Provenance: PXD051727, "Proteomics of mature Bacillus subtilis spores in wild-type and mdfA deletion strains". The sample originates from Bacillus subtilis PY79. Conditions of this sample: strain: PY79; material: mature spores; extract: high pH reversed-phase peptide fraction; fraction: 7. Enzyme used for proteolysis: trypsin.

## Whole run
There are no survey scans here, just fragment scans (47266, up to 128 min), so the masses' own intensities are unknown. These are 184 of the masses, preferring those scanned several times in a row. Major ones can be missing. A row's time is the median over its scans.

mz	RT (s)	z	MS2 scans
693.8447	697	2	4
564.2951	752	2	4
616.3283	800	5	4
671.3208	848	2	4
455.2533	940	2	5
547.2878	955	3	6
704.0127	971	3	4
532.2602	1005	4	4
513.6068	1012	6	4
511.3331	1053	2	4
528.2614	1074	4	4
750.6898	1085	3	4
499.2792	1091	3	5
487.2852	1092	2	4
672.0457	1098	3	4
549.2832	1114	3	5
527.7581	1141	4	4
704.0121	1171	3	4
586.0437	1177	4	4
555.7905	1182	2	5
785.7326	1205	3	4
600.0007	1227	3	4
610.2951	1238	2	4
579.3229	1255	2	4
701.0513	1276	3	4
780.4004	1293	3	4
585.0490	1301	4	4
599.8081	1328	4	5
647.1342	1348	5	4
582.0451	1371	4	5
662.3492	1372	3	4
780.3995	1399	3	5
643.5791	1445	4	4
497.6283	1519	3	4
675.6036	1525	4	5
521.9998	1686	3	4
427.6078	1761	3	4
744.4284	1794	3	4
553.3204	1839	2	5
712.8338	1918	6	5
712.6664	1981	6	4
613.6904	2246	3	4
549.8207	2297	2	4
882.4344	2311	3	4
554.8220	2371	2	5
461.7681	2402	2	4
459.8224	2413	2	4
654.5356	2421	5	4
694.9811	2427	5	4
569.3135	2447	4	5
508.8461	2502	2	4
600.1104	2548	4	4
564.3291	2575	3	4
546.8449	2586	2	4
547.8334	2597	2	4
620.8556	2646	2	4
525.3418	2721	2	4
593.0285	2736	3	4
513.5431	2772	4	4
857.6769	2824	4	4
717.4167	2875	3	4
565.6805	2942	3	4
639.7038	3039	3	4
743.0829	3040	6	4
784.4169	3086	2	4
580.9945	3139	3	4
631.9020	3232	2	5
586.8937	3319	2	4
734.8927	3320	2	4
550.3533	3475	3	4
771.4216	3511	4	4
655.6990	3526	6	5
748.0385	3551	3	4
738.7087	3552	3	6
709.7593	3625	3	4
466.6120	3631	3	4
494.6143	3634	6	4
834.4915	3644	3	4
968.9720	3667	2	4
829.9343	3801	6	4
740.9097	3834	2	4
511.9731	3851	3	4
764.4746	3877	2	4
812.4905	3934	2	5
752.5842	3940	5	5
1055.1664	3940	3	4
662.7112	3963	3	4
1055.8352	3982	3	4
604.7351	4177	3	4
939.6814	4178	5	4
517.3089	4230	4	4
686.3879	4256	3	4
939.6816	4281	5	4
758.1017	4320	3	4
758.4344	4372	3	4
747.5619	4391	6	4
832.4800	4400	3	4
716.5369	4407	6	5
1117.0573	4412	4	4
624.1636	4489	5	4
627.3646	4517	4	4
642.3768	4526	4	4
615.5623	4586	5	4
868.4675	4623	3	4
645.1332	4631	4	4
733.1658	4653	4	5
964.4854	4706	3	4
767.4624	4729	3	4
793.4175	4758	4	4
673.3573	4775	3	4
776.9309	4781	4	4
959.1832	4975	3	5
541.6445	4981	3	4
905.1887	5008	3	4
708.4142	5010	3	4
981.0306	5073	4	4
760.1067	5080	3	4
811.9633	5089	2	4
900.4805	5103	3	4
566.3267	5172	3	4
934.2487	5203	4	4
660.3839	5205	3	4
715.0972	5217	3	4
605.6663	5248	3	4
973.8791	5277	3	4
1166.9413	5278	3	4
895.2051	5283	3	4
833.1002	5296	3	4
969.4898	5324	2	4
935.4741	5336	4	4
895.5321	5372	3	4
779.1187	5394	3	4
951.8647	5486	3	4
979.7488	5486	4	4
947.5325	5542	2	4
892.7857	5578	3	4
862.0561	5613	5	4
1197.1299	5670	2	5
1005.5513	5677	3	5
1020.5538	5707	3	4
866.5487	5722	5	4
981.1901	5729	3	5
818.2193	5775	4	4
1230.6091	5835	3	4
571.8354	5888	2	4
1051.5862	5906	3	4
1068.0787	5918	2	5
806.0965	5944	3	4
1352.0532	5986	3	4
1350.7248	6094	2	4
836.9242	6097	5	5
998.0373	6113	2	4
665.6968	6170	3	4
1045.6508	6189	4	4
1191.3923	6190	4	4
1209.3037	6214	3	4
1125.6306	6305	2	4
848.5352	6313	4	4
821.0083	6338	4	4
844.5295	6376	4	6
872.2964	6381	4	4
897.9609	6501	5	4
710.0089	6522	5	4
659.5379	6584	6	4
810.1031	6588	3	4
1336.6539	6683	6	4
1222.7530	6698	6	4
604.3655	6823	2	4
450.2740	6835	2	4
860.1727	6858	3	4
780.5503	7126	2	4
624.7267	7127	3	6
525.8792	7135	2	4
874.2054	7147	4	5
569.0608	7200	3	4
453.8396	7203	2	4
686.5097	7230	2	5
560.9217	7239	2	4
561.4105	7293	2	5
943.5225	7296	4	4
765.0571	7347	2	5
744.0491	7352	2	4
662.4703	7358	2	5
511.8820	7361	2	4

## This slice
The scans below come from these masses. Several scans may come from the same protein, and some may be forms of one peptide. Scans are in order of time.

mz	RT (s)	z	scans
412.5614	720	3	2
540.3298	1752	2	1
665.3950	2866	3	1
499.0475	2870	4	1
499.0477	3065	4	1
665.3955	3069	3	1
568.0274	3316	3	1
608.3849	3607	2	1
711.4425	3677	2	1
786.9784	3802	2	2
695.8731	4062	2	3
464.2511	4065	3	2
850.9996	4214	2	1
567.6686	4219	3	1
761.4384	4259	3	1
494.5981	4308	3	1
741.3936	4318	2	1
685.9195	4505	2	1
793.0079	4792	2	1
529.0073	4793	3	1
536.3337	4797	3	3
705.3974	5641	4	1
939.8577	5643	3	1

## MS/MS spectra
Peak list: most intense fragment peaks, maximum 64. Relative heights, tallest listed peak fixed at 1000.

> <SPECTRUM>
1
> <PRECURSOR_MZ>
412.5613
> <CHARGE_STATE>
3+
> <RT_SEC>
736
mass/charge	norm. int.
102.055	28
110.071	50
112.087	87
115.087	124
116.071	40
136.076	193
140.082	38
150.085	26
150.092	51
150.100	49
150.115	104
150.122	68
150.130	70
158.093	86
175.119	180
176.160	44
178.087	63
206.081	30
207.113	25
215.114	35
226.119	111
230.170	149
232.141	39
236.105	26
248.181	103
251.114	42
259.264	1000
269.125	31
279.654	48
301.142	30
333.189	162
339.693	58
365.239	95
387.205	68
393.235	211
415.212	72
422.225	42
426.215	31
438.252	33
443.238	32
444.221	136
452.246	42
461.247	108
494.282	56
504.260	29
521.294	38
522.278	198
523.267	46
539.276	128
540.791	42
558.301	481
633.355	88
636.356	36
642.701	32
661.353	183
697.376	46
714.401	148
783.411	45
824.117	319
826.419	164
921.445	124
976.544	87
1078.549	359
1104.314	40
Assignment: (tmt)-YERPQTGR
Certainty: 99%
Protein: Histidine--tRNA ligase (hisS, O32039)
Annotated peaks:
m/z 175.119: y1
m/z 232.141: y2
m/z 333.189: y3
m/z 461.247: y4
m/z 558.301: y5
m/z 279.654: y5(2+)
m/z 714.401: y6
m/z 422.225: y7(2+)
m/z 393.235: b1
m/z 522.278: b2
m/z 339.693: b3(2+)
m/z 452.246: b5(2+)
m/z 158.093: y1-NH3
m/z 215.114: y2-NH3
m/z 443.238: y4-H2O
m/z 444.221: y4-NH3
m/z 697.376: y6-NH3
m/z 826.419: y7-NH3
m/z 661.353: b3-NH3
m/z 365.239: a1
m/z 494.282: a2
m/z 226.119: int. PQ
m/z 102.055: immonium E
m/z 112.087: immonium R-NH3
m/z 136.076: immonium Y
m/z 230.170: cleaved tag

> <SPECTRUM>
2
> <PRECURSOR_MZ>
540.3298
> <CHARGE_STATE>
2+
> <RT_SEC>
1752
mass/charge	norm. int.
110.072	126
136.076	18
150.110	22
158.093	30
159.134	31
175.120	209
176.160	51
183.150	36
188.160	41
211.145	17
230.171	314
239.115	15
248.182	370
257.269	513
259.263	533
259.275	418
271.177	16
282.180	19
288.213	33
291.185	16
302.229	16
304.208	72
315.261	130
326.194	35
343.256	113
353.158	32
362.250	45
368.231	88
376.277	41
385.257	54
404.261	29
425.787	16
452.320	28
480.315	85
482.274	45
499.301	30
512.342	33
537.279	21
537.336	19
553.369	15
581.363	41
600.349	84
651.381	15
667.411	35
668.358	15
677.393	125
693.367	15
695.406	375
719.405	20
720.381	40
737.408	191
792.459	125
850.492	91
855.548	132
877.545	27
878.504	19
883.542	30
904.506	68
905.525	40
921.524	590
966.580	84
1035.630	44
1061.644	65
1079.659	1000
Assignment: (tmt)-LHTNPLR
Certainty: 99%
Protein: Histidine--tRNA ligase (hisS, O32039)
Annotated peaks:
m/z 175.120: y1
m/z 385.257: y3
m/z 499.301: y4
m/z 600.349: y5
m/z 737.408: y6
m/z 343.256: b1
m/z 480.315: b2
m/z 581.363: b3
m/z 695.406: b4
m/z 792.459: b5
m/z 158.093: y1-NH3
m/z 271.177: y2-NH3
m/z 368.231: y3-NH3
m/z 482.274: y4-NH3
m/z 719.405: y6-H2O
m/z 720.381: y6-NH3
m/z 677.393: b4-H2O
m/z 315.261: a1
m/z 452.320: a2
m/z 553.369: a3
m/z 667.411: a4
m/z 1079.659: p
m/z 353.158: int. HTN
m/z 110.072: immonium H
m/z 230.171: cleaved tag

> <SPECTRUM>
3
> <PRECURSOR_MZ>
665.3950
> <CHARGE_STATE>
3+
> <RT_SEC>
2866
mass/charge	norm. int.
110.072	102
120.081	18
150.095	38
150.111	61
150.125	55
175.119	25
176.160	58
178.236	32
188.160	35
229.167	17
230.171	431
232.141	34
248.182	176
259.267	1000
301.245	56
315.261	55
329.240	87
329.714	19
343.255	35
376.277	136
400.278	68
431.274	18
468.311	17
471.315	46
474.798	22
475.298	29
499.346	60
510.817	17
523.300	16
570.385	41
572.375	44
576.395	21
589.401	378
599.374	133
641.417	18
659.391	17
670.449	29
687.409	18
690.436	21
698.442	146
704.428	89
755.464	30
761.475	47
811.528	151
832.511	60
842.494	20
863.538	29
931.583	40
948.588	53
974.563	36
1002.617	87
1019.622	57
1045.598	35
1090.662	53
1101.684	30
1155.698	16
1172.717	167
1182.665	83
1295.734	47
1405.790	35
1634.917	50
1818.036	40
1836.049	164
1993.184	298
Assignment: (tmt)-IQQVIHAAAQN(deam)GRK(tmt) as its M+1 isotope
Certainty: 90%
Protein: Ribonuclease J2 (rnjB, O31760)
Annotated peaks:
m/z 376.277: y1
m/z 589.401: y3
m/z 704.428: y4
m/z 974.563: y7
m/z 1045.598: y8
m/z 523.300: y8(2+)
m/z 1182.665: y9
m/z 1295.734: y10
m/z 343.255: b1
m/z 471.315: b2
m/z 599.374: b3
m/z 698.442: b4
m/z 811.528: b5
m/z 948.588: b6
m/z 474.798: b6(2+)
m/z 1019.622: b7
m/z 1090.662: b8
m/z 572.375: y3-NH3
m/z 315.261: a1
m/z 670.449: a4
m/z 659.391: p-NH3(3+)
m/z 1993.184: p
m/z 110.072: immonium H
m/z 230.171: cleaved tag
m/z 475.298: b6(2+) iso1

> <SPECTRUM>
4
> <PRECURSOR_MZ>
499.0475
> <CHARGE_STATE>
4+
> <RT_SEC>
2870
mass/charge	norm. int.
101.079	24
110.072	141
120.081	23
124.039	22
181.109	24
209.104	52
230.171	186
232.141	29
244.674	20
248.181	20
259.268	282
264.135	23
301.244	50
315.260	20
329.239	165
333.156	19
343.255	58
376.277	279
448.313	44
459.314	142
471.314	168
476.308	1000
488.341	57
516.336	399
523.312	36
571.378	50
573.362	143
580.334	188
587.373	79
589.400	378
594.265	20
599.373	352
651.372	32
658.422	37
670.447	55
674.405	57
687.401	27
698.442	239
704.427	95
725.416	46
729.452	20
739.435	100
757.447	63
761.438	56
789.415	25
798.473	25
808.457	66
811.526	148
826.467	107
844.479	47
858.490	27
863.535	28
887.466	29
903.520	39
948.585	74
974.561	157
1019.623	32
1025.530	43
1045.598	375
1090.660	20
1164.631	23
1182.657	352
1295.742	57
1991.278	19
Assignment: (tmt)-IQQVIHAAAQN(deam)GRK(tmt)
Certainty: 99%
Protein: Ribonuclease J2 (rnjB, O31760)
Annotated peaks:
m/z 376.277: y1
m/z 589.400: y3
m/z 704.427: y4
m/z 903.520: y6
m/z 974.561: y7
m/z 1045.598: y8
m/z 1182.657: y9
m/z 1295.742: y10
m/z 343.255: b1
m/z 471.314: b2
m/z 599.373: b3
m/z 698.442: b4
m/z 811.526: b5
m/z 948.585: b6
m/z 1019.623: b7
m/z 1090.660: b8
m/z 687.401: y4-NH3
m/z 315.260: a1
m/z 571.378: a3
m/z 670.447: a4
m/z 181.109: int. HA-CO
m/z 209.104: int. HA
m/z 110.072: immonium H
m/z 230.171: cleaved tag

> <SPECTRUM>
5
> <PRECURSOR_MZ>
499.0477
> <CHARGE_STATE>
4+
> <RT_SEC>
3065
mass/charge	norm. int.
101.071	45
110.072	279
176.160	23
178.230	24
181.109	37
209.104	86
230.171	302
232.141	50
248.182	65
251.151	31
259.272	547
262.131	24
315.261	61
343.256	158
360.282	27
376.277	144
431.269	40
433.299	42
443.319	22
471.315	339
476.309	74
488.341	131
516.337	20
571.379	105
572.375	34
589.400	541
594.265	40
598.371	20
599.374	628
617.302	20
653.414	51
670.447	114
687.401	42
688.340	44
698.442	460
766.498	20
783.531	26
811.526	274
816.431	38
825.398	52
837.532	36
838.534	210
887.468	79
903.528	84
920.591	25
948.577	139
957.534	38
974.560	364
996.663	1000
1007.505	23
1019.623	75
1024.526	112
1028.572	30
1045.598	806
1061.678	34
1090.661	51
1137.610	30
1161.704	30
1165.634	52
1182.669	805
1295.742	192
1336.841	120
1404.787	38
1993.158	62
Same precursor as scan 4, but 3 min later. Shared peaks include that scan's b8, y1, y3, y6, y7, y8, y9 and y10.
Assignment: (tmt)-IQQVIHAAAQN(deam)GRK(tmt)
Certainty: 99%
Protein: Ribonuclease J2 (rnjB, O31760)
Annotated peaks:
m/z 376.277: y1
m/z 589.400: y3
m/z 903.528: y6
m/z 974.560: y7
m/z 1045.598: y8
m/z 1182.669: y9
m/z 1295.742: y10
m/z 343.256: b1
m/z 471.315: b2
m/z 599.374: b3
m/z 698.442: b4
m/z 811.526: b5
m/z 1019.623: b7
m/z 1090.661: b8
m/z 1161.704: b9
m/z 1404.787: b11
m/z 572.375: y3-NH3
m/z 687.401: y4-NH3
m/z 957.534: y7-NH3
m/z 1028.572: y8-NH3
m/z 1165.634: y9-NH3
m/z 315.261: a1
m/z 443.319: a2
m/z 571.379: a3
m/z 670.447: a4
m/z 783.531: a5
m/z 181.109: int. HA-CO
m/z 209.104: int. HA
m/z 251.151: int. IH
m/z 101.071: immonium Q
m/z 110.072: immonium H
m/z 230.171: cleaved tag

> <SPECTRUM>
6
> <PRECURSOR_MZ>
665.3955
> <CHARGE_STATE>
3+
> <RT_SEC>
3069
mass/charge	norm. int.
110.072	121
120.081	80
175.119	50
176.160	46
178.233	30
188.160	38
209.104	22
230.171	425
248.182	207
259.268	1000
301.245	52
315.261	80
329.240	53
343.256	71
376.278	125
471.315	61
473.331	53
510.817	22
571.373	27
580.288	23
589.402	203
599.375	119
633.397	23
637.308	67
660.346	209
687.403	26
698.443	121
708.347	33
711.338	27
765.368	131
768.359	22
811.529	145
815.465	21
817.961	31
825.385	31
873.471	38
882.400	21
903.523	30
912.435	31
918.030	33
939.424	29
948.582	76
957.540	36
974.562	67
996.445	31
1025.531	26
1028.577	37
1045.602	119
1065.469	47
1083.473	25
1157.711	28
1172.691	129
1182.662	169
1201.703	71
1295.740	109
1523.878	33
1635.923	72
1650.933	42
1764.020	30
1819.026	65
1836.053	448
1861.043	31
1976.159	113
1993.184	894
Assignment: (tmt)-IQQVIHAAAQN(deam)GRK(tmt) as its M+1 isotope
Certainty: 90%
Protein: Ribonuclease J2 (rnjB, O31760)
Annotated peaks:
m/z 376.278: y1
m/z 589.402: y3
m/z 903.523: y6
m/z 974.562: y7
m/z 1045.602: y8
m/z 1182.662: y9
m/z 1295.740: y10
m/z 1650.933: y13
m/z 343.256: b1
m/z 471.315: b2
m/z 599.375: b3
m/z 698.443: b4
m/z 811.529: b5
m/z 948.582: b6
m/z 687.403: y4-NH3
m/z 815.465: y5-NH3
m/z 957.540: y7-NH3
m/z 1028.577: y8-NH3
m/z 315.261: a1
m/z 1993.184: p
m/z 110.072: immonium H
m/z 230.171: cleaved tag

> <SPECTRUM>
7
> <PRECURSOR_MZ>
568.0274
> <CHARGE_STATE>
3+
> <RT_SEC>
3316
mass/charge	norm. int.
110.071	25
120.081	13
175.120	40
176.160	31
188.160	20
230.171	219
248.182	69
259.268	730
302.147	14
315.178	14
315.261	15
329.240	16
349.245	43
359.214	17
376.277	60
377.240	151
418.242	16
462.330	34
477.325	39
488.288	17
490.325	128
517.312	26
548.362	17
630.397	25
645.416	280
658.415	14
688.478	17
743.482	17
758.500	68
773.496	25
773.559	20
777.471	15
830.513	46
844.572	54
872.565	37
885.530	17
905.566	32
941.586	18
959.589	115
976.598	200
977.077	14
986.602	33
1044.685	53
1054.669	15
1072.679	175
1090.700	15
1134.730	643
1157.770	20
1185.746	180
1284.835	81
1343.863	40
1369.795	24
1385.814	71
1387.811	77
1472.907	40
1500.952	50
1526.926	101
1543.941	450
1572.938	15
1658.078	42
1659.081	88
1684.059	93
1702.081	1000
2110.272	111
Assignment: (tmt)-EK(tmt)GVSLIVVGSR
Certainty: 99%
Protein: Universal stress protein YxiE (yxiE, P42297)
Annotated peaks:
m/z 175.120: y1
m/z 418.242: y4
m/z 517.312: y5
m/z 630.397: y6
m/z 743.482: y7
m/z 830.513: y8
m/z 986.602: y10
m/z 1343.863: y11
m/z 359.214: b1
m/z 773.496: b3
m/z 872.565: b4
m/z 959.589: b5
m/z 1072.679: b6
m/z 1284.835: b8
m/z 302.147: y3-NH3
m/z 941.586: b5-H2O
m/z 1054.669: b6-H2O
m/z 688.478: a2
m/z 844.572: a4
m/z 1044.685: a6
m/z 230.171: cleaved tag

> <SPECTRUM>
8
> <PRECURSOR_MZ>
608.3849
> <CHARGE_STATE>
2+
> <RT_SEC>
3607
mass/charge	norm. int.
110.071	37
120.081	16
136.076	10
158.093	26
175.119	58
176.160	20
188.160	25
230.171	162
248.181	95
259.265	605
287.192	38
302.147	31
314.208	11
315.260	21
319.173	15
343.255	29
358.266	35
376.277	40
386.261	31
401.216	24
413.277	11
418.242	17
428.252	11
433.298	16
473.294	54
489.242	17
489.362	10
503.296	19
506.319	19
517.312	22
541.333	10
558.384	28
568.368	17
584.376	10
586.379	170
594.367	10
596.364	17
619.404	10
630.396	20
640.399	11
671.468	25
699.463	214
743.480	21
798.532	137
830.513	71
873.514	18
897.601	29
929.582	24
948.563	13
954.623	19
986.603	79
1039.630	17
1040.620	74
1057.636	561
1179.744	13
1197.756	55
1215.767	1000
Compared with scan 7, the neutral mass is about 486.31 Da lighter. Shared peaks include that scan's y1, y4, y5, y6, y7 and y8. Moved by the same mass: that scan's b3 to 287.192 (b1 here), b4 to 386.261 (b2 here), b5 to 473.294 (b3 here), b6 to 586.379 (b4 here), b8 to 798.532 (b6 here).
Assignment: (tmt)-GVSLIVVGSR
Certainty: 99%
Protein: Universal stress protein YxiE (yxiE, P42297)
Annotated peaks:
m/z 175.119: y1
m/z 319.173: y3
m/z 418.242: y4
m/z 517.312: y5
m/z 630.396: y6
m/z 743.480: y7
m/z 830.513: y8
m/z 929.582: y9
m/z 287.192: b1
m/z 386.261: b2
m/z 473.294: b3
m/z 586.379: b4
m/z 699.463: b5
m/z 798.532: b6
m/z 897.601: b7
m/z 954.623: b8
m/z 158.093: y1-NH3
m/z 302.147: y3-NH3
m/z 401.216: y4-NH3
m/z 568.368: b4-H2O
m/z 358.266: a2
m/z 558.384: a4
m/z 671.468: a5
m/z 1215.767: p
m/z 314.208: int. SLI
m/z 413.277: int. VSLI
m/z 230.171: cleaved tag

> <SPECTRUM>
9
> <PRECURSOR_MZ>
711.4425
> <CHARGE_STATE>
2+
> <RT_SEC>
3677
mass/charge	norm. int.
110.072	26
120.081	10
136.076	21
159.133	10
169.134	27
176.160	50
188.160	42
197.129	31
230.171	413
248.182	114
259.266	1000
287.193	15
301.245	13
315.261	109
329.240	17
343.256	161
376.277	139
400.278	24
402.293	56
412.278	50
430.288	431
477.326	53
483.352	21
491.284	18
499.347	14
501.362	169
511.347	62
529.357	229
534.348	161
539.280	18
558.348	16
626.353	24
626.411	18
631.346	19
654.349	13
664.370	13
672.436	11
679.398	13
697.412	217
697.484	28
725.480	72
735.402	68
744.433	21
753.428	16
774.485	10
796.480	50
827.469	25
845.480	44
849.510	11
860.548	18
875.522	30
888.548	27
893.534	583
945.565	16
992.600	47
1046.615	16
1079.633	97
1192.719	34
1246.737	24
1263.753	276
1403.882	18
Assignment: (tmt)-LSVPVYGTK(tmt)
Certainty: 99%
Protein: Ribonuclease J2 (rnjB, O31760)
Annotated peaks:
m/z 376.277: y1
m/z 477.326: y2
m/z 534.348: y3
m/z 697.412: y4
m/z 796.480: y5
m/z 893.534: y6
m/z 992.600: y7
m/z 1079.633: y8
m/z 343.256: b1
m/z 430.288: b2
m/z 529.357: b3
m/z 626.411: b4
m/z 725.480: b5
m/z 888.548: b6
m/z 945.565: b7
m/z 1046.615: b8
m/z 679.398: y4-H2O
m/z 875.522: y6-H2O
m/z 412.278: b2-H2O
m/z 511.347: b3-H2O
m/z 315.261: a1
m/z 402.293: a2
m/z 501.362: a3
m/z 697.484: a5
m/z 860.548: a6
m/z 169.134: int. VP-CO
m/z 197.129: int. VP
m/z 136.076: immonium Y
m/z 230.171: cleaved tag

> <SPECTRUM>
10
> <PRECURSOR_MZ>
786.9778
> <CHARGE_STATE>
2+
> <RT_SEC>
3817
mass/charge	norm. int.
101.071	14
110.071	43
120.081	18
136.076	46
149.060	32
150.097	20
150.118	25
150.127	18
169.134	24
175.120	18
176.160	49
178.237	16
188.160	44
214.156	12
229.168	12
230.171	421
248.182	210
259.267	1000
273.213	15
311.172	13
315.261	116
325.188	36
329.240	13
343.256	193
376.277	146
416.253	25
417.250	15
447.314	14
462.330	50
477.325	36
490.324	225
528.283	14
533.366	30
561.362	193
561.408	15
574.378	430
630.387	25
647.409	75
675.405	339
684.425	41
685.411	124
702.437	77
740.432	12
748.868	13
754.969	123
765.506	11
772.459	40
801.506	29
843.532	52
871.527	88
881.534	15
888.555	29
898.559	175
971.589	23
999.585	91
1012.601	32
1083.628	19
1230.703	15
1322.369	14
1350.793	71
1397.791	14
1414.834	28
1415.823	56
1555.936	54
Assignment: (tmt)-LFANPVQPTK(tmt)
Certainty: 99%
Protein: Histidine--tRNA ligase (hisS, O32039)
Annotated peaks:
m/z 376.277: y1
m/z 477.325: y2
m/z 574.378: y3
m/z 702.437: y4
m/z 801.506: y5
m/z 898.559: y6
m/z 1012.601: y7
m/z 1230.703: y9
m/z 343.256: b1
m/z 490.324: b2
m/z 561.362: b3
m/z 675.405: b4
m/z 772.459: b5
m/z 871.527: b6
m/z 999.585: b7
m/z 684.425: y4-H2O
m/z 685.411: y4-NH3
m/z 881.534: y6-NH3
m/z 315.261: a1
m/z 462.330: a2
m/z 533.366: a3
m/z 647.409: a4
m/z 843.532: a6
m/z 971.589: a7
m/z 311.172: int. NPV
m/z 325.188: int. PVQ
m/z 101.071: immonium Q
m/z 120.081: immonium F
m/z 230.171: cleaved tag

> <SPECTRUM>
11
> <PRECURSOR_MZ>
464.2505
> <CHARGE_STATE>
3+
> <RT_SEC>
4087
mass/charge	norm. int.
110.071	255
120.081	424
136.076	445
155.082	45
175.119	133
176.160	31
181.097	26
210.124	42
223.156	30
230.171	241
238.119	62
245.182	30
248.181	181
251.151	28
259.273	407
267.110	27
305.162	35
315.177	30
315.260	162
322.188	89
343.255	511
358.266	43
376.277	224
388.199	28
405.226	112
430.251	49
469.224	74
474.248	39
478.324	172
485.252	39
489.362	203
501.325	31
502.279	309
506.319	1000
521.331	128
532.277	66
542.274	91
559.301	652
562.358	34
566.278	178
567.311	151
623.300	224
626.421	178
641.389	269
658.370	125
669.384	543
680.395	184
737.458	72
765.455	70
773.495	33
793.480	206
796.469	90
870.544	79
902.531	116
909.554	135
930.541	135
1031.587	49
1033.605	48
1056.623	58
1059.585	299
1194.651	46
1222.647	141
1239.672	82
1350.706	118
Assignment: (tmt)-LYYVGPM(ox)FR
Certainty: 99%
Protein: Histidine--tRNA ligase (hisS, O32039)
Annotated peaks:
m/z 175.119: y1
m/z 322.188: y2
m/z 469.224: y3
m/z 566.278: y4
m/z 623.300: y5
m/z 343.255: b1
m/z 506.319: b2
m/z 669.384: b3
m/z 305.162: y2-NH3
m/z 405.226: y3-CH4SO
m/z 502.279: y4-CH4SO
m/z 559.301: y5-CH4SO
m/z 658.370: y6-CH4SO
m/z 315.260: a1
m/z 478.324: a2
m/z 641.389: a3
m/z 155.082: int. GP
m/z 120.081: immonium F
m/z 136.076: immonium Y
m/z 230.171: cleaved tag

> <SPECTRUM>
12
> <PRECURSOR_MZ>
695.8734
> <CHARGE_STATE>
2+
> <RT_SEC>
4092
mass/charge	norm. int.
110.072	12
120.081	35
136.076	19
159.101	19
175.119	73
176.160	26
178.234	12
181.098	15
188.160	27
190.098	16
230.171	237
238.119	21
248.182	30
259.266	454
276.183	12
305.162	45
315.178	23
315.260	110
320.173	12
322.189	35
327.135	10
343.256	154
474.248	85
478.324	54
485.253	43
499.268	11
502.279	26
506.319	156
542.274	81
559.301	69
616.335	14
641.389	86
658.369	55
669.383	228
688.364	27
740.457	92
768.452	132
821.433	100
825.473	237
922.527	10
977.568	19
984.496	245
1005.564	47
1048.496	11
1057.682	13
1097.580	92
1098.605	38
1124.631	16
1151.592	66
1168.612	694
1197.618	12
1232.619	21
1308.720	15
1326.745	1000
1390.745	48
The same neutral mass as scan 11, at another charge and at about the same time. Recurring here: that scan's b1, b2, b3, y1 and y2.
Assignment: (tmt)-LYYVGPM(ox)FR
Certainty: 99%
Protein: Histidine--tRNA ligase (hisS, O32039)
Annotated peaks:
m/z 175.119: y1
m/z 322.189: y2
m/z 1048.496: y8
m/z 343.256: b1
m/z 506.319: b2
m/z 669.383: b3
m/z 768.452: b4
m/z 825.473: b5
m/z 922.527: b6
m/z 305.162: y2-NH3
m/z 502.279: y4-CH4SO
m/z 559.301: y5-CH4SO
m/z 658.369: y6-CH4SO
m/z 821.433: y7-CH4SO
m/z 984.496: y8-CH4SO
m/z 1005.564: b7-CH4SO
m/z 315.260: a1
m/z 478.324: a2
m/z 641.389: a3
m/z 740.457: a4
m/z 1390.745: p
m/z 120.081: immonium F
m/z 136.076: immonium Y
m/z 230.171: cleaved tag

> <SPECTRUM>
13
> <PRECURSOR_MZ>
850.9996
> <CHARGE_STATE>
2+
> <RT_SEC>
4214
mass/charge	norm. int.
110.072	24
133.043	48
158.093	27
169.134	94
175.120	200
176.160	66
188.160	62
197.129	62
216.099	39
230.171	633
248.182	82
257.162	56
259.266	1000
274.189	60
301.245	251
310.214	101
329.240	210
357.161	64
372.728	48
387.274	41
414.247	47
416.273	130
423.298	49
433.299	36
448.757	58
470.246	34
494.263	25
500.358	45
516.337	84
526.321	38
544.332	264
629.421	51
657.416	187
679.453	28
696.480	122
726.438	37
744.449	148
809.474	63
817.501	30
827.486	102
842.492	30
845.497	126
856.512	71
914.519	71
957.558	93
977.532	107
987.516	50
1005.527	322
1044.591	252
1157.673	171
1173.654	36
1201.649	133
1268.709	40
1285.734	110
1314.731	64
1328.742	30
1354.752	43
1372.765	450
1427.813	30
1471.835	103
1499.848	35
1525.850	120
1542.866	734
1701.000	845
Assignment: (tmt)-VSQLSTC(cam)PVLIVR
Certainty: 99%
Protein: Universal stress protein YxiE (yxiE, P42297)
Annotated peaks:
m/z 175.120: y1
m/z 274.189: y2
m/z 387.274: y3
m/z 500.358: y4
m/z 696.480: y6
m/z 856.512: y7
m/z 957.558: y8
m/z 1044.591: y9
m/z 1157.673: y10
m/z 1285.734: y11
m/z 1372.765: y12
m/z 329.240: b1
m/z 416.273: b2
m/z 544.332: b3
m/z 657.416: b4
m/z 744.449: b5
m/z 845.497: b6
m/z 1005.527: b7
m/z 1201.649: b9
m/z 1314.731: b10
m/z 1427.813: b11
m/z 158.093: y1-NH3
m/z 257.162: y2-NH3
m/z 679.453: y6-NH3
m/z 1268.709: y11-NH3
m/z 1354.752: y12-H2O
m/z 526.321: b3-H2O
m/z 726.438: b5-H2O
m/z 827.486: b6-H2O
m/z 987.516: b7-H2O
m/z 301.245: a1
m/z 516.337: a3
m/z 629.421: a4
m/z 817.501: a6
m/z 977.532: a7
m/z 1173.654: a9
m/z 842.492: p-NH3(2+)
m/z 1701.000: p
m/z 169.134: int. PV-CO
m/z 197.129: int. PV
m/z 216.099: int. SQ
m/z 310.214: int. PVL
m/z 357.161: int. C(cam)PV
m/z 423.298: int. PVLI
m/z 470.246: int. C(cam)PVL
m/z 133.043: immonium C(cam)
m/z 230.171: cleaved tag

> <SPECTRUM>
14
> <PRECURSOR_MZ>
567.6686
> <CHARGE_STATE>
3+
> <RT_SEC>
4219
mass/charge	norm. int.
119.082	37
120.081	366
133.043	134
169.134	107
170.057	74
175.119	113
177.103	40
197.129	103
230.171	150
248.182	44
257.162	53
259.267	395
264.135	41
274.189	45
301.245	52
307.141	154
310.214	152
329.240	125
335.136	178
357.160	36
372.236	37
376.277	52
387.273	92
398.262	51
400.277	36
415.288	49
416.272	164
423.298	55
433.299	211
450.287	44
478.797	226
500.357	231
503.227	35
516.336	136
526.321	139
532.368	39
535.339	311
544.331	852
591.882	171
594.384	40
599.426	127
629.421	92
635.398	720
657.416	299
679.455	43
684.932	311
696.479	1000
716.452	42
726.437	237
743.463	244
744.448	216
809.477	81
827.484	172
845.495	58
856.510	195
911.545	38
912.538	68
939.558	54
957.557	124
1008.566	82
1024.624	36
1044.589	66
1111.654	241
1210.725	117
Same neutral mass as scan 13, at another charge and at about the same time. Shared peaks include that scan's y1, y2, y3, y4, y6, y7, y8 and y9.
Assignment: (tmt)-VSQLSTC(cam)PVLIVR
Certainty: 99%
Protein: Universal stress protein YxiE (yxiE, P42297)
Annotated peaks:
m/z 175.119: y1
m/z 274.189: y2
m/z 387.273: y3
m/z 500.357: y4
m/z 599.426: y5
m/z 696.479: y6
m/z 856.510: y7
m/z 957.557: y8
m/z 1044.589: y9
m/z 329.240: b1
m/z 416.272: b2
m/z 544.331: b3
m/z 657.416: b4
m/z 744.448: b5
m/z 845.495: b6
m/z 257.162: y2-NH3
m/z 679.455: y6-NH3
m/z 398.262: b2-H2O
m/z 526.321: b3-H2O
m/z 726.437: b5-H2O
m/z 827.484: b6-H2O
m/z 301.245: a1
m/z 516.336: a3
m/z 629.421: a4
m/z 716.452: a5
m/z 169.134: int. PV-CO
m/z 197.129: int. PV
m/z 310.214: int. PVL
m/z 357.160: int. C(cam)PV
m/z 423.298: int. PVLI
m/z 133.043: immonium C(cam)
m/z 230.171: cleaved tag

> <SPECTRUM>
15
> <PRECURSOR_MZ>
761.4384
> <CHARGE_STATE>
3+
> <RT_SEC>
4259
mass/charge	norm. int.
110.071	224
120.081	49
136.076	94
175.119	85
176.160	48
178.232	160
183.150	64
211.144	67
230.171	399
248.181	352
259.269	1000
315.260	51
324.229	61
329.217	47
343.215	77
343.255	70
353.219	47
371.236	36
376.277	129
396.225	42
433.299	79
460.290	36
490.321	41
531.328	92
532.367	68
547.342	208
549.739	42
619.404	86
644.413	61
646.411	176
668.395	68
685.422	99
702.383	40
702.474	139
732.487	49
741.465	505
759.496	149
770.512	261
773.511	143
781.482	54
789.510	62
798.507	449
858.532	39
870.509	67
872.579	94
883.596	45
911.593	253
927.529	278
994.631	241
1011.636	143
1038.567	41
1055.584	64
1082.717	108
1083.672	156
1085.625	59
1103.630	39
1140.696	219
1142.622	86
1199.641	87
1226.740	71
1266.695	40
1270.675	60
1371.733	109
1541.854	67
Assignment: (tmt)-REVAIITAGSQGEPLAALTR
Certainty: 99%
Protein: Ribonuclease J2 (rnjB, O31760)
Annotated peaks:
m/z 175.119: y1
m/z 460.290: y4
m/z 531.328: y5
m/z 644.413: y6
m/z 741.465: y7
m/z 371.236: y7(2+)
m/z 870.509: y8
m/z 927.529: y9
m/z 1055.584: y10
m/z 1142.622: y11
m/z 1199.641: y12
m/z 1270.675: y13
m/z 1371.733: y14
m/z 685.422: b4
m/z 343.215: b4(2+)
m/z 798.507: b5
m/z 911.593: b6
m/z 1083.672: b8
m/z 1140.696: b9
m/z 1541.854: b13
m/z 1038.567: y10-NH3
m/z 668.395: b4-NH3
m/z 781.482: b5-NH3
m/z 994.631: b7-H2O
m/z 770.512: a5
m/z 883.596: a6
m/z 353.219: int. PLAA
m/z 230.171: cleaved tag

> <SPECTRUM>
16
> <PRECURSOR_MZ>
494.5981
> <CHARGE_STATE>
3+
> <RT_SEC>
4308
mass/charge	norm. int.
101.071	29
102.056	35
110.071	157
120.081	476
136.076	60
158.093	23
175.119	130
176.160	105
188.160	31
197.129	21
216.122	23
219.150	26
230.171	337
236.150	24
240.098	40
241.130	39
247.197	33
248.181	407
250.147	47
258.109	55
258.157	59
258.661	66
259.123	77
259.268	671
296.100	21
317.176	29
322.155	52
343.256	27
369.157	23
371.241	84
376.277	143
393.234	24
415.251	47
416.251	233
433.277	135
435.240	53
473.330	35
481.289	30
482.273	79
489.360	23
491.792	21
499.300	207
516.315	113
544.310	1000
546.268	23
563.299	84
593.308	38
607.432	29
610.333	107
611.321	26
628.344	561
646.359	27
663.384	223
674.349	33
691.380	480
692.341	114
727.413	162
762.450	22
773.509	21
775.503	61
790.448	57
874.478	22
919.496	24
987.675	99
Assignment: (tmt)-WQFVEQIM(ox)R
Certainty: 99%
Protein: Histidine--tRNA ligase (hisS, O32039)
Annotated peaks:
m/z 175.119: y1
m/z 322.155: y2
m/z 435.240: y3
m/z 563.299: y4
m/z 692.341: y5
m/z 416.251: b1
m/z 544.310: b2
m/z 691.380: b3
m/z 790.448: b4
m/z 919.496: b5
m/z 158.093: y1-NH3
m/z 258.157: y2-CH4SO
m/z 371.241: y3-CH4SO
m/z 499.300: y4-CH4SO
m/z 546.268: y4-NH3
m/z 628.344: y5-CH4SO
m/z 727.413: y6-CH4SO
m/z 874.478: y7-CH4SO
m/z 674.349: b3-NH3
m/z 516.315: a2
m/z 663.384: a3
m/z 762.450: a4
m/z 240.098: int. EQ-H2O
m/z 258.109: int. EQ
m/z 101.071: immonium Q
m/z 102.056: immonium E
m/z 120.081: immonium F
m/z 230.171: cleaved tag

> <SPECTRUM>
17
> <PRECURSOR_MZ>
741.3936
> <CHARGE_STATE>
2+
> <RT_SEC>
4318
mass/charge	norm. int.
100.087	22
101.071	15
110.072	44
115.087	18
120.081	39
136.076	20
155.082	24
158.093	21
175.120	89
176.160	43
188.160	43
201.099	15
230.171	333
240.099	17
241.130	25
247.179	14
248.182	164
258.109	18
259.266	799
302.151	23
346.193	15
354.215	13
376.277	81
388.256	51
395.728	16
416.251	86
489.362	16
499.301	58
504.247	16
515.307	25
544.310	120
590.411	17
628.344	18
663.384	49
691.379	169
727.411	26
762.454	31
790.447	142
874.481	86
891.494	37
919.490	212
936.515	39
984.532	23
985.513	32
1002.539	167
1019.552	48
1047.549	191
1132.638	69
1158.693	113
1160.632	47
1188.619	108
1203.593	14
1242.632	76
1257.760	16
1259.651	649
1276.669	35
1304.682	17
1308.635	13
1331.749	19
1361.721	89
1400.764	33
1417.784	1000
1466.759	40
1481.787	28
The same neutral mass as scan 16, at another charge and at about the same time. The peaks in common include that scan's b1, b2, b3, b4, b5 and y1.
Assignment: (tmt)-WQFVEQIM(ox)R
Certainty: 99%
Protein: Histidine--tRNA ligase (hisS, O32039)
Annotated peaks:
m/z 175.120: y1
m/z 416.251: b1
m/z 544.310: b2
m/z 691.379: b3
m/z 790.447: b4
m/z 919.490: b5
m/z 1047.549: b6
m/z 1160.632: b7
m/z 158.093: y1-NH3
m/z 499.301: y4-CH4SO
m/z 628.344: y5-CH4SO
m/z 727.411: y6-CH4SO
m/z 874.481: y7-CH4SO
m/z 1002.539: y8-CH4SO
m/z 388.256: a1
m/z 663.384: a3
m/z 762.454: a4
m/z 891.494: a5
m/z 1019.552: a6
m/z 1132.638: a7
m/z 1481.787: p
m/z 504.247: int. QFVE
m/z 101.071: immonium Q
m/z 120.081: immonium F
m/z 230.171: cleaved tag

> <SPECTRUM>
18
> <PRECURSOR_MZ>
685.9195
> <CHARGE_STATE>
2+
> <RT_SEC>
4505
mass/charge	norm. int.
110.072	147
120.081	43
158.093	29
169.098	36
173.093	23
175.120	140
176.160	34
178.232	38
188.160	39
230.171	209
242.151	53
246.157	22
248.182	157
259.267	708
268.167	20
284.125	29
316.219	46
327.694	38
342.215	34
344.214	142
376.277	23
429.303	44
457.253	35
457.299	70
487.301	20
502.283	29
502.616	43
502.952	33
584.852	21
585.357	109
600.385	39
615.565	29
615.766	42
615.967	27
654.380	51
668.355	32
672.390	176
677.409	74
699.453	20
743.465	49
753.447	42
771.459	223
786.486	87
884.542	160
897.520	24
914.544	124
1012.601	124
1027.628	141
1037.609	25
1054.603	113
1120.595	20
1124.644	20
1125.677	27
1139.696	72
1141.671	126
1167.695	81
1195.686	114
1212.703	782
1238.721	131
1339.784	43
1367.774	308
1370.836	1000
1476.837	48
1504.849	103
Assignment: (tmt)-NLQSVLQLAR
Certainty: 99%
Protein: Ribonuclease J2 (rnjB, O31760)
Annotated peaks:
m/z 175.120: y1
m/z 246.157: y2
m/z 487.301: y4
m/z 600.385: y5
m/z 699.453: y6
m/z 786.486: y7
m/z 914.544: y8
m/z 1027.628: y9
m/z 344.214: b1
m/z 457.299: b2
m/z 585.357: b3
m/z 672.390: b4
m/z 771.459: b5
m/z 884.542: b6
m/z 1012.601: b7
m/z 1125.677: b8
m/z 158.093: y1-NH3
m/z 342.215: y3-NH3
m/z 897.520: y8-NH3
m/z 654.380: b4-H2O
m/z 753.447: b5-H2O
m/z 316.219: a1
m/z 429.303: a2
m/z 743.465: a5
m/z 677.409: p-NH3(2+)
m/z 1370.836: p
m/z 230.171: cleaved tag

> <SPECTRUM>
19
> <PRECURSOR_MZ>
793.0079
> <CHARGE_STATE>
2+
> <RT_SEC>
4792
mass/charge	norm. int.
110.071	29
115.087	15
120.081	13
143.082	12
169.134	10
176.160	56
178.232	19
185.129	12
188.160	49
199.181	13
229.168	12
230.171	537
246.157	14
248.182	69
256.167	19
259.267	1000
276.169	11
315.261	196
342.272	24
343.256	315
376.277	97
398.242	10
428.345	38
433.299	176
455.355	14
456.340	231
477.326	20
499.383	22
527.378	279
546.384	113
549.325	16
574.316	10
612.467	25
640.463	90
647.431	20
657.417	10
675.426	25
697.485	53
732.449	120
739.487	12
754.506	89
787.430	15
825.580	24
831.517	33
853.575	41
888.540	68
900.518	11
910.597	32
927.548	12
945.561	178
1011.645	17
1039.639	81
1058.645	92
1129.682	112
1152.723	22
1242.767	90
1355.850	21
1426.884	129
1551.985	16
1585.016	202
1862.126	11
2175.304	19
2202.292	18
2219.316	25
Assignment: (tmt)-IIALGGVGEIGK(tmt)
Certainty: 99%
Protein: Ribonuclease J2 (rnjB, O31760)
Annotated peaks:
m/z 376.277: y1
m/z 433.299: y2
m/z 546.384: y3
m/z 675.426: y4
m/z 732.449: y5
m/z 831.517: y6
m/z 888.540: y7
m/z 945.561: y8
m/z 1058.645: y9
m/z 1129.682: y10
m/z 1242.767: y11
m/z 343.256: b1
m/z 456.340: b2
m/z 527.378: b3
m/z 640.463: b4
m/z 697.485: b5
m/z 754.506: b6
m/z 853.575: b7
m/z 910.597: b8
m/z 1039.639: b9
m/z 1152.723: b10
m/z 657.417: y4-H2O
m/z 927.548: y8-H2O
m/z 315.261: a1
m/z 428.345: a2
m/z 499.383: a3
m/z 612.467: a4
m/z 825.580: a7
m/z 1011.645: a9
m/z 1585.016: p
m/z 185.129: int. IA
m/z 230.171: cleaved tag

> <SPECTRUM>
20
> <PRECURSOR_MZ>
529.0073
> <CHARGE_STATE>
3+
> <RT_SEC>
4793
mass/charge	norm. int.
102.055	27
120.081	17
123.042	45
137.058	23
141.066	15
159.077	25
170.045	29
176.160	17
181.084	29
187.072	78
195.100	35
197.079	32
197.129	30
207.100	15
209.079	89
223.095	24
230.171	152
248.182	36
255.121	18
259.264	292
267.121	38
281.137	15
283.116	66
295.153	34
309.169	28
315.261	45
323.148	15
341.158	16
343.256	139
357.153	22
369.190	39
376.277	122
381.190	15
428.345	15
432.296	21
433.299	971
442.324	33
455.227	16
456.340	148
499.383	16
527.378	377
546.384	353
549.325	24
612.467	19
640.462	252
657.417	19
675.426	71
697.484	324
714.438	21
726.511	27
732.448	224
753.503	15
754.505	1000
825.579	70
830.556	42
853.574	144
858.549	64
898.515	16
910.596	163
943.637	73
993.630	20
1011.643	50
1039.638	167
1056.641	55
The same neutral mass as scan 19, in a different charge state and at about the same time. The peaks in common include that scan's b7, b8, b9, y1, y2, y3, y4 and y5.
Assignment: (tmt)-IIALGGVGEIGK(tmt)
Certainty: 99%
Protein: Ribonuclease J2 (rnjB, O31760)
Annotated peaks:
m/z 376.277: y1
m/z 433.299: y2
m/z 546.384: y3
m/z 675.426: y4
m/z 732.448: y5
m/z 343.256: b1
m/z 456.340: b2
m/z 527.378: b3
m/z 640.462: b4
m/z 697.484: b5
m/z 754.505: b6
m/z 853.574: b7
m/z 910.596: b8
m/z 1039.638: b9
m/z 657.417: y4-H2O
m/z 714.438: y5-H2O
m/z 315.261: a1
m/z 428.345: a2
m/z 499.383: a3
m/z 612.467: a4
m/z 726.511: a6
m/z 825.579: a7
m/z 1011.643: a9
m/z 159.077: int. GE-CO
m/z 187.072: int. GE
m/z 102.055: immonium E
m/z 230.171: cleaved tag

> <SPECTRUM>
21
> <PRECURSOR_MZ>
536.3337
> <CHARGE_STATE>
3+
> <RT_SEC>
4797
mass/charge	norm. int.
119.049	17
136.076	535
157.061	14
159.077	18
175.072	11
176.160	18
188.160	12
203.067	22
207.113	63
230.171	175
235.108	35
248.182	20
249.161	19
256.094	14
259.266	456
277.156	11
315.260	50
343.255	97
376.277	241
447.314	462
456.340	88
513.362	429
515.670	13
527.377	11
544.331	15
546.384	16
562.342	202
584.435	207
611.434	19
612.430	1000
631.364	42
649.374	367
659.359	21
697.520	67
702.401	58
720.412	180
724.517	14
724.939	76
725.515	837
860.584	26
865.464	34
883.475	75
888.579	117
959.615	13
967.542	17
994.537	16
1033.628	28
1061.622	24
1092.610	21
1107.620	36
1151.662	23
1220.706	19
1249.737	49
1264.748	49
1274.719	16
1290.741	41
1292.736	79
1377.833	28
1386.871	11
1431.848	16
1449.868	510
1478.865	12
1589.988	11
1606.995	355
Assignment: (tmt)-IIALGGVGEIGK(tmt) + a sodium ion in place of a proton (+21.982 Da) (site open)
Certainty: 35%
Protein: Ribonuclease J2 (rnjB, O31760), if the peptide is right
Annotated peaks:
m/z 376.277: y1
m/z 546.384: y3
m/z 967.542: y8
m/z 1151.662: y10
m/z 1264.748: y11
m/z 343.255: b1
m/z 456.340: b2
m/z 527.377: b3
m/z 1061.622: b9
m/z 315.260: a1
m/z 1033.628: a9
m/z 1606.995: p
m/z 230.171: cleaved tag

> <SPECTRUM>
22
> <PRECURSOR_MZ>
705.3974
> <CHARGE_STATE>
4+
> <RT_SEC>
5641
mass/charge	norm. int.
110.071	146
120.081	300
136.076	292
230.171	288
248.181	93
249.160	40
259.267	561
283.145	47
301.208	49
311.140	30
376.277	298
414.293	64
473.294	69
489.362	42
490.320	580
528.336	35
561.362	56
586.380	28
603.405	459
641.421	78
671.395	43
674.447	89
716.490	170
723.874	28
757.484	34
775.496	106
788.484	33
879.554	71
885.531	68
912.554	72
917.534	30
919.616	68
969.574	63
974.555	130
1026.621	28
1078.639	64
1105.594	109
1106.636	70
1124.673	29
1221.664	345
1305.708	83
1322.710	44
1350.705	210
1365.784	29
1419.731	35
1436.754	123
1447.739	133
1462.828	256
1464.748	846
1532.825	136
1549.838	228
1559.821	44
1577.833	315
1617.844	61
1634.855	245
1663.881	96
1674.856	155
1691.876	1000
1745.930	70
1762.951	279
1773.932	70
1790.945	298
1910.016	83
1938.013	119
Assignment: (tmt)-AIFLTHGHDENIGGVFYLLNK(tmt) as its M+2 isotope
Certainty: 99%
Protein: Ribonuclease J2 (rnjB, O31760)
Annotated peaks:
m/z 376.277: y1
m/z 490.320: y2
m/z 603.405: y3
m/z 716.490: y4
m/z 879.554: y5
m/z 1026.621: y6
m/z 301.208: b1
m/z 414.293: b2
m/z 561.362: b3
m/z 674.447: b4
m/z 775.496: b5
m/z 912.554: b6
m/z 969.574: b7
m/z 1106.636: b8
m/z 1221.664: b9
m/z 1350.705: b10
m/z 1464.748: b11
m/z 1577.833: b12
m/z 1634.855: b13
m/z 1691.876: b14
m/z 1790.945: b15
m/z 1938.013: b16
m/z 473.294: y2-NH3
m/z 586.380: y3-NH3
m/z 757.484: b5-H2O
m/z 723.874: b11-H2O(2+)
m/z 1559.821: b12-H2O
m/z 1674.856: b14-NH3
m/z 1773.932: b15-NH3
m/z 1078.639: a8
m/z 1322.710: a10
m/z 1436.754: a11
m/z 1549.838: a12
m/z 1663.881: a14
m/z 1762.951: a15
m/z 1910.016: a16
m/z 283.145: int. FY-CO
m/z 311.140: int. FY
m/z 110.071: immonium H
m/z 120.081: immonium F
m/z 136.076: immonium Y
m/z 230.171: cleaved tag

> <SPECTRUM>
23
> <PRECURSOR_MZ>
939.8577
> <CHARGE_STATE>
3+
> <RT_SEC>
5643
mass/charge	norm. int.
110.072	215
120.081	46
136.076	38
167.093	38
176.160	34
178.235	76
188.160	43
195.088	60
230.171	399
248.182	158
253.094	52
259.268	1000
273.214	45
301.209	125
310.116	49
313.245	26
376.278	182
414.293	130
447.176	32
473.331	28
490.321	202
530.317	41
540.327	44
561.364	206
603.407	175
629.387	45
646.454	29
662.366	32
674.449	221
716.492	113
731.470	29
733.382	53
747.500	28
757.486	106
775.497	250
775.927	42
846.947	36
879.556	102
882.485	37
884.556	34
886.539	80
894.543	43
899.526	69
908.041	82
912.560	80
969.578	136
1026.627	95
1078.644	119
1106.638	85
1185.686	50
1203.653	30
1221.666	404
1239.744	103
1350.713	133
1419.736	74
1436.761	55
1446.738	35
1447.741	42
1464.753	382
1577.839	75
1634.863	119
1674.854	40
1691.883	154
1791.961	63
Assignment: (tmt)-AIFLTHGHDENIGGVFYLLNK(tmt) as its M+1 isotope
Certainty: 99%
Protein: Ribonuclease J2 (rnjB, O31760)
Annotated peaks:
m/z 376.278: y1
m/z 490.321: y2
m/z 603.407: y3
m/z 716.492: y4
m/z 879.556: y5
m/z 1026.627: y6
m/z 1239.744: y9
m/z 301.209: b1
m/z 414.293: b2
m/z 561.364: b3
m/z 674.449: b4
m/z 775.497: b5
m/z 912.560: b6
m/z 969.578: b7
m/z 1106.638: b8
m/z 1221.666: b9
m/z 1350.713: b10
m/z 1464.753: b11
m/z 1577.839: b12
m/z 1634.863: b13
m/z 1691.883: b14
m/z 757.486: b5-H2O
m/z 894.543: b6-H2O
m/z 1203.653: b9-H2O
m/z 1446.738: b11-H2O
m/z 1674.854: b14-NH3
m/z 273.214: a1
m/z 646.454: a4
m/z 747.500: a5
m/z 884.556: a6
m/z 1078.644: a8
m/z 1436.761: a11
m/z 167.093: int. HG-CO
m/z 195.088: int. HG
m/z 253.094: int. HD
m/z 310.116: int. GHD
m/z 447.176: int. HGHD
m/z 110.072: immonium H
m/z 120.081: immonium F
m/z 136.076: immonium Y
m/z 230.171: cleaved tag
m/z 1447.741: b11-H2O iso1

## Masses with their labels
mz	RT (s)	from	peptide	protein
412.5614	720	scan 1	(tmt)-YERPQTGR	hisS
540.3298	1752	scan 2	(tmt)-LHTNPLR	hisS
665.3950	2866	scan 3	(tmt)-IQQVIHAAAQN(deam)GRK(tmt) as its M+1 isotope	rnjB
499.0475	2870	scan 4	(tmt)-IQQVIHAAAQN(deam)GRK(tmt)	rnjB
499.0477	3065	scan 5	(tmt)-IQQVIHAAAQN(deam)GRK(tmt)	rnjB
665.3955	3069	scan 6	(tmt)-IQQVIHAAAQN(deam)GRK(tmt) as its M+1 isotope	rnjB
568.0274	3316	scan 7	(tmt)-EK(tmt)GVSLIVVGSR	yxiE
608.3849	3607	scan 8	(tmt)-GVSLIVVGSR	yxiE
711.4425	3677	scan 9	(tmt)-LSVPVYGTK(tmt)	rnjB
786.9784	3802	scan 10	(tmt)-LFANPVQPTK(tmt)	hisS
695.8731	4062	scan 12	(tmt)-LYYVGPM(ox)FR	hisS
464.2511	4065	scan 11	(tmt)-LYYVGPM(ox)FR	hisS
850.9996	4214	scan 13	(tmt)-VSQLSTC(cam)PVLIVR	yxiE
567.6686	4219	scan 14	(tmt)-VSQLSTC(cam)PVLIVR	yxiE
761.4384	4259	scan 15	(tmt)-REVAIITAGSQGEPLAALTR	rnjB
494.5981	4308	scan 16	(tmt)-WQFVEQIM(ox)R	hisS
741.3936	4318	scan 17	(tmt)-WQFVEQIM(ox)R	hisS
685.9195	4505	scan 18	(tmt)-NLQSVLQLAR	rnjB
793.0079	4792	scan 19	(tmt)-IIALGGVGEIGK(tmt)	rnjB
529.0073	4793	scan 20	(tmt)-IIALGGVGEIGK(tmt)	rnjB
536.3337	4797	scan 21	(tmt)-IIALGGVGEIGK(tmt), carrying a sodium ion in place of a proton (+21.982 Da) at an undetermined site (only a guess)	rnjB, if the peptide is right
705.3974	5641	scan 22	(tmt)-AIFLTHGHDENIGGVFYLLNK(tmt) as its M+2 isotope	rnjB
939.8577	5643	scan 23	(tmt)-AIFLTHGHDENIGGVFYLLNK(tmt) as its M+1 isotope	rnjB

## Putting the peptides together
- Scans 1, 2, 10, 11, 12, 16 and 17: 5 peptides of Histidine--tRNA ligase (hisS, O32039). These scans cover residues 20-28, 95-121 and 199-205 of its 424 residues.
- Scans 3, 4, 5, 6, 9, 15, 18, 19, 20, 22 and 23: 6 peptides of Ribonuclease J2 (rnjB, O31760). These scans cover residues 11-22, 69-98, 239-252, 259-268 and 292-311 of its 555 residues. Scan 21 may belong here too.
- Scans 7, 8, 13 and 14: 3 peptides of Universal stress protein YxiE (yxiE, P42297). These scans cover residues 108-119 and 136-148 of its 148 residues.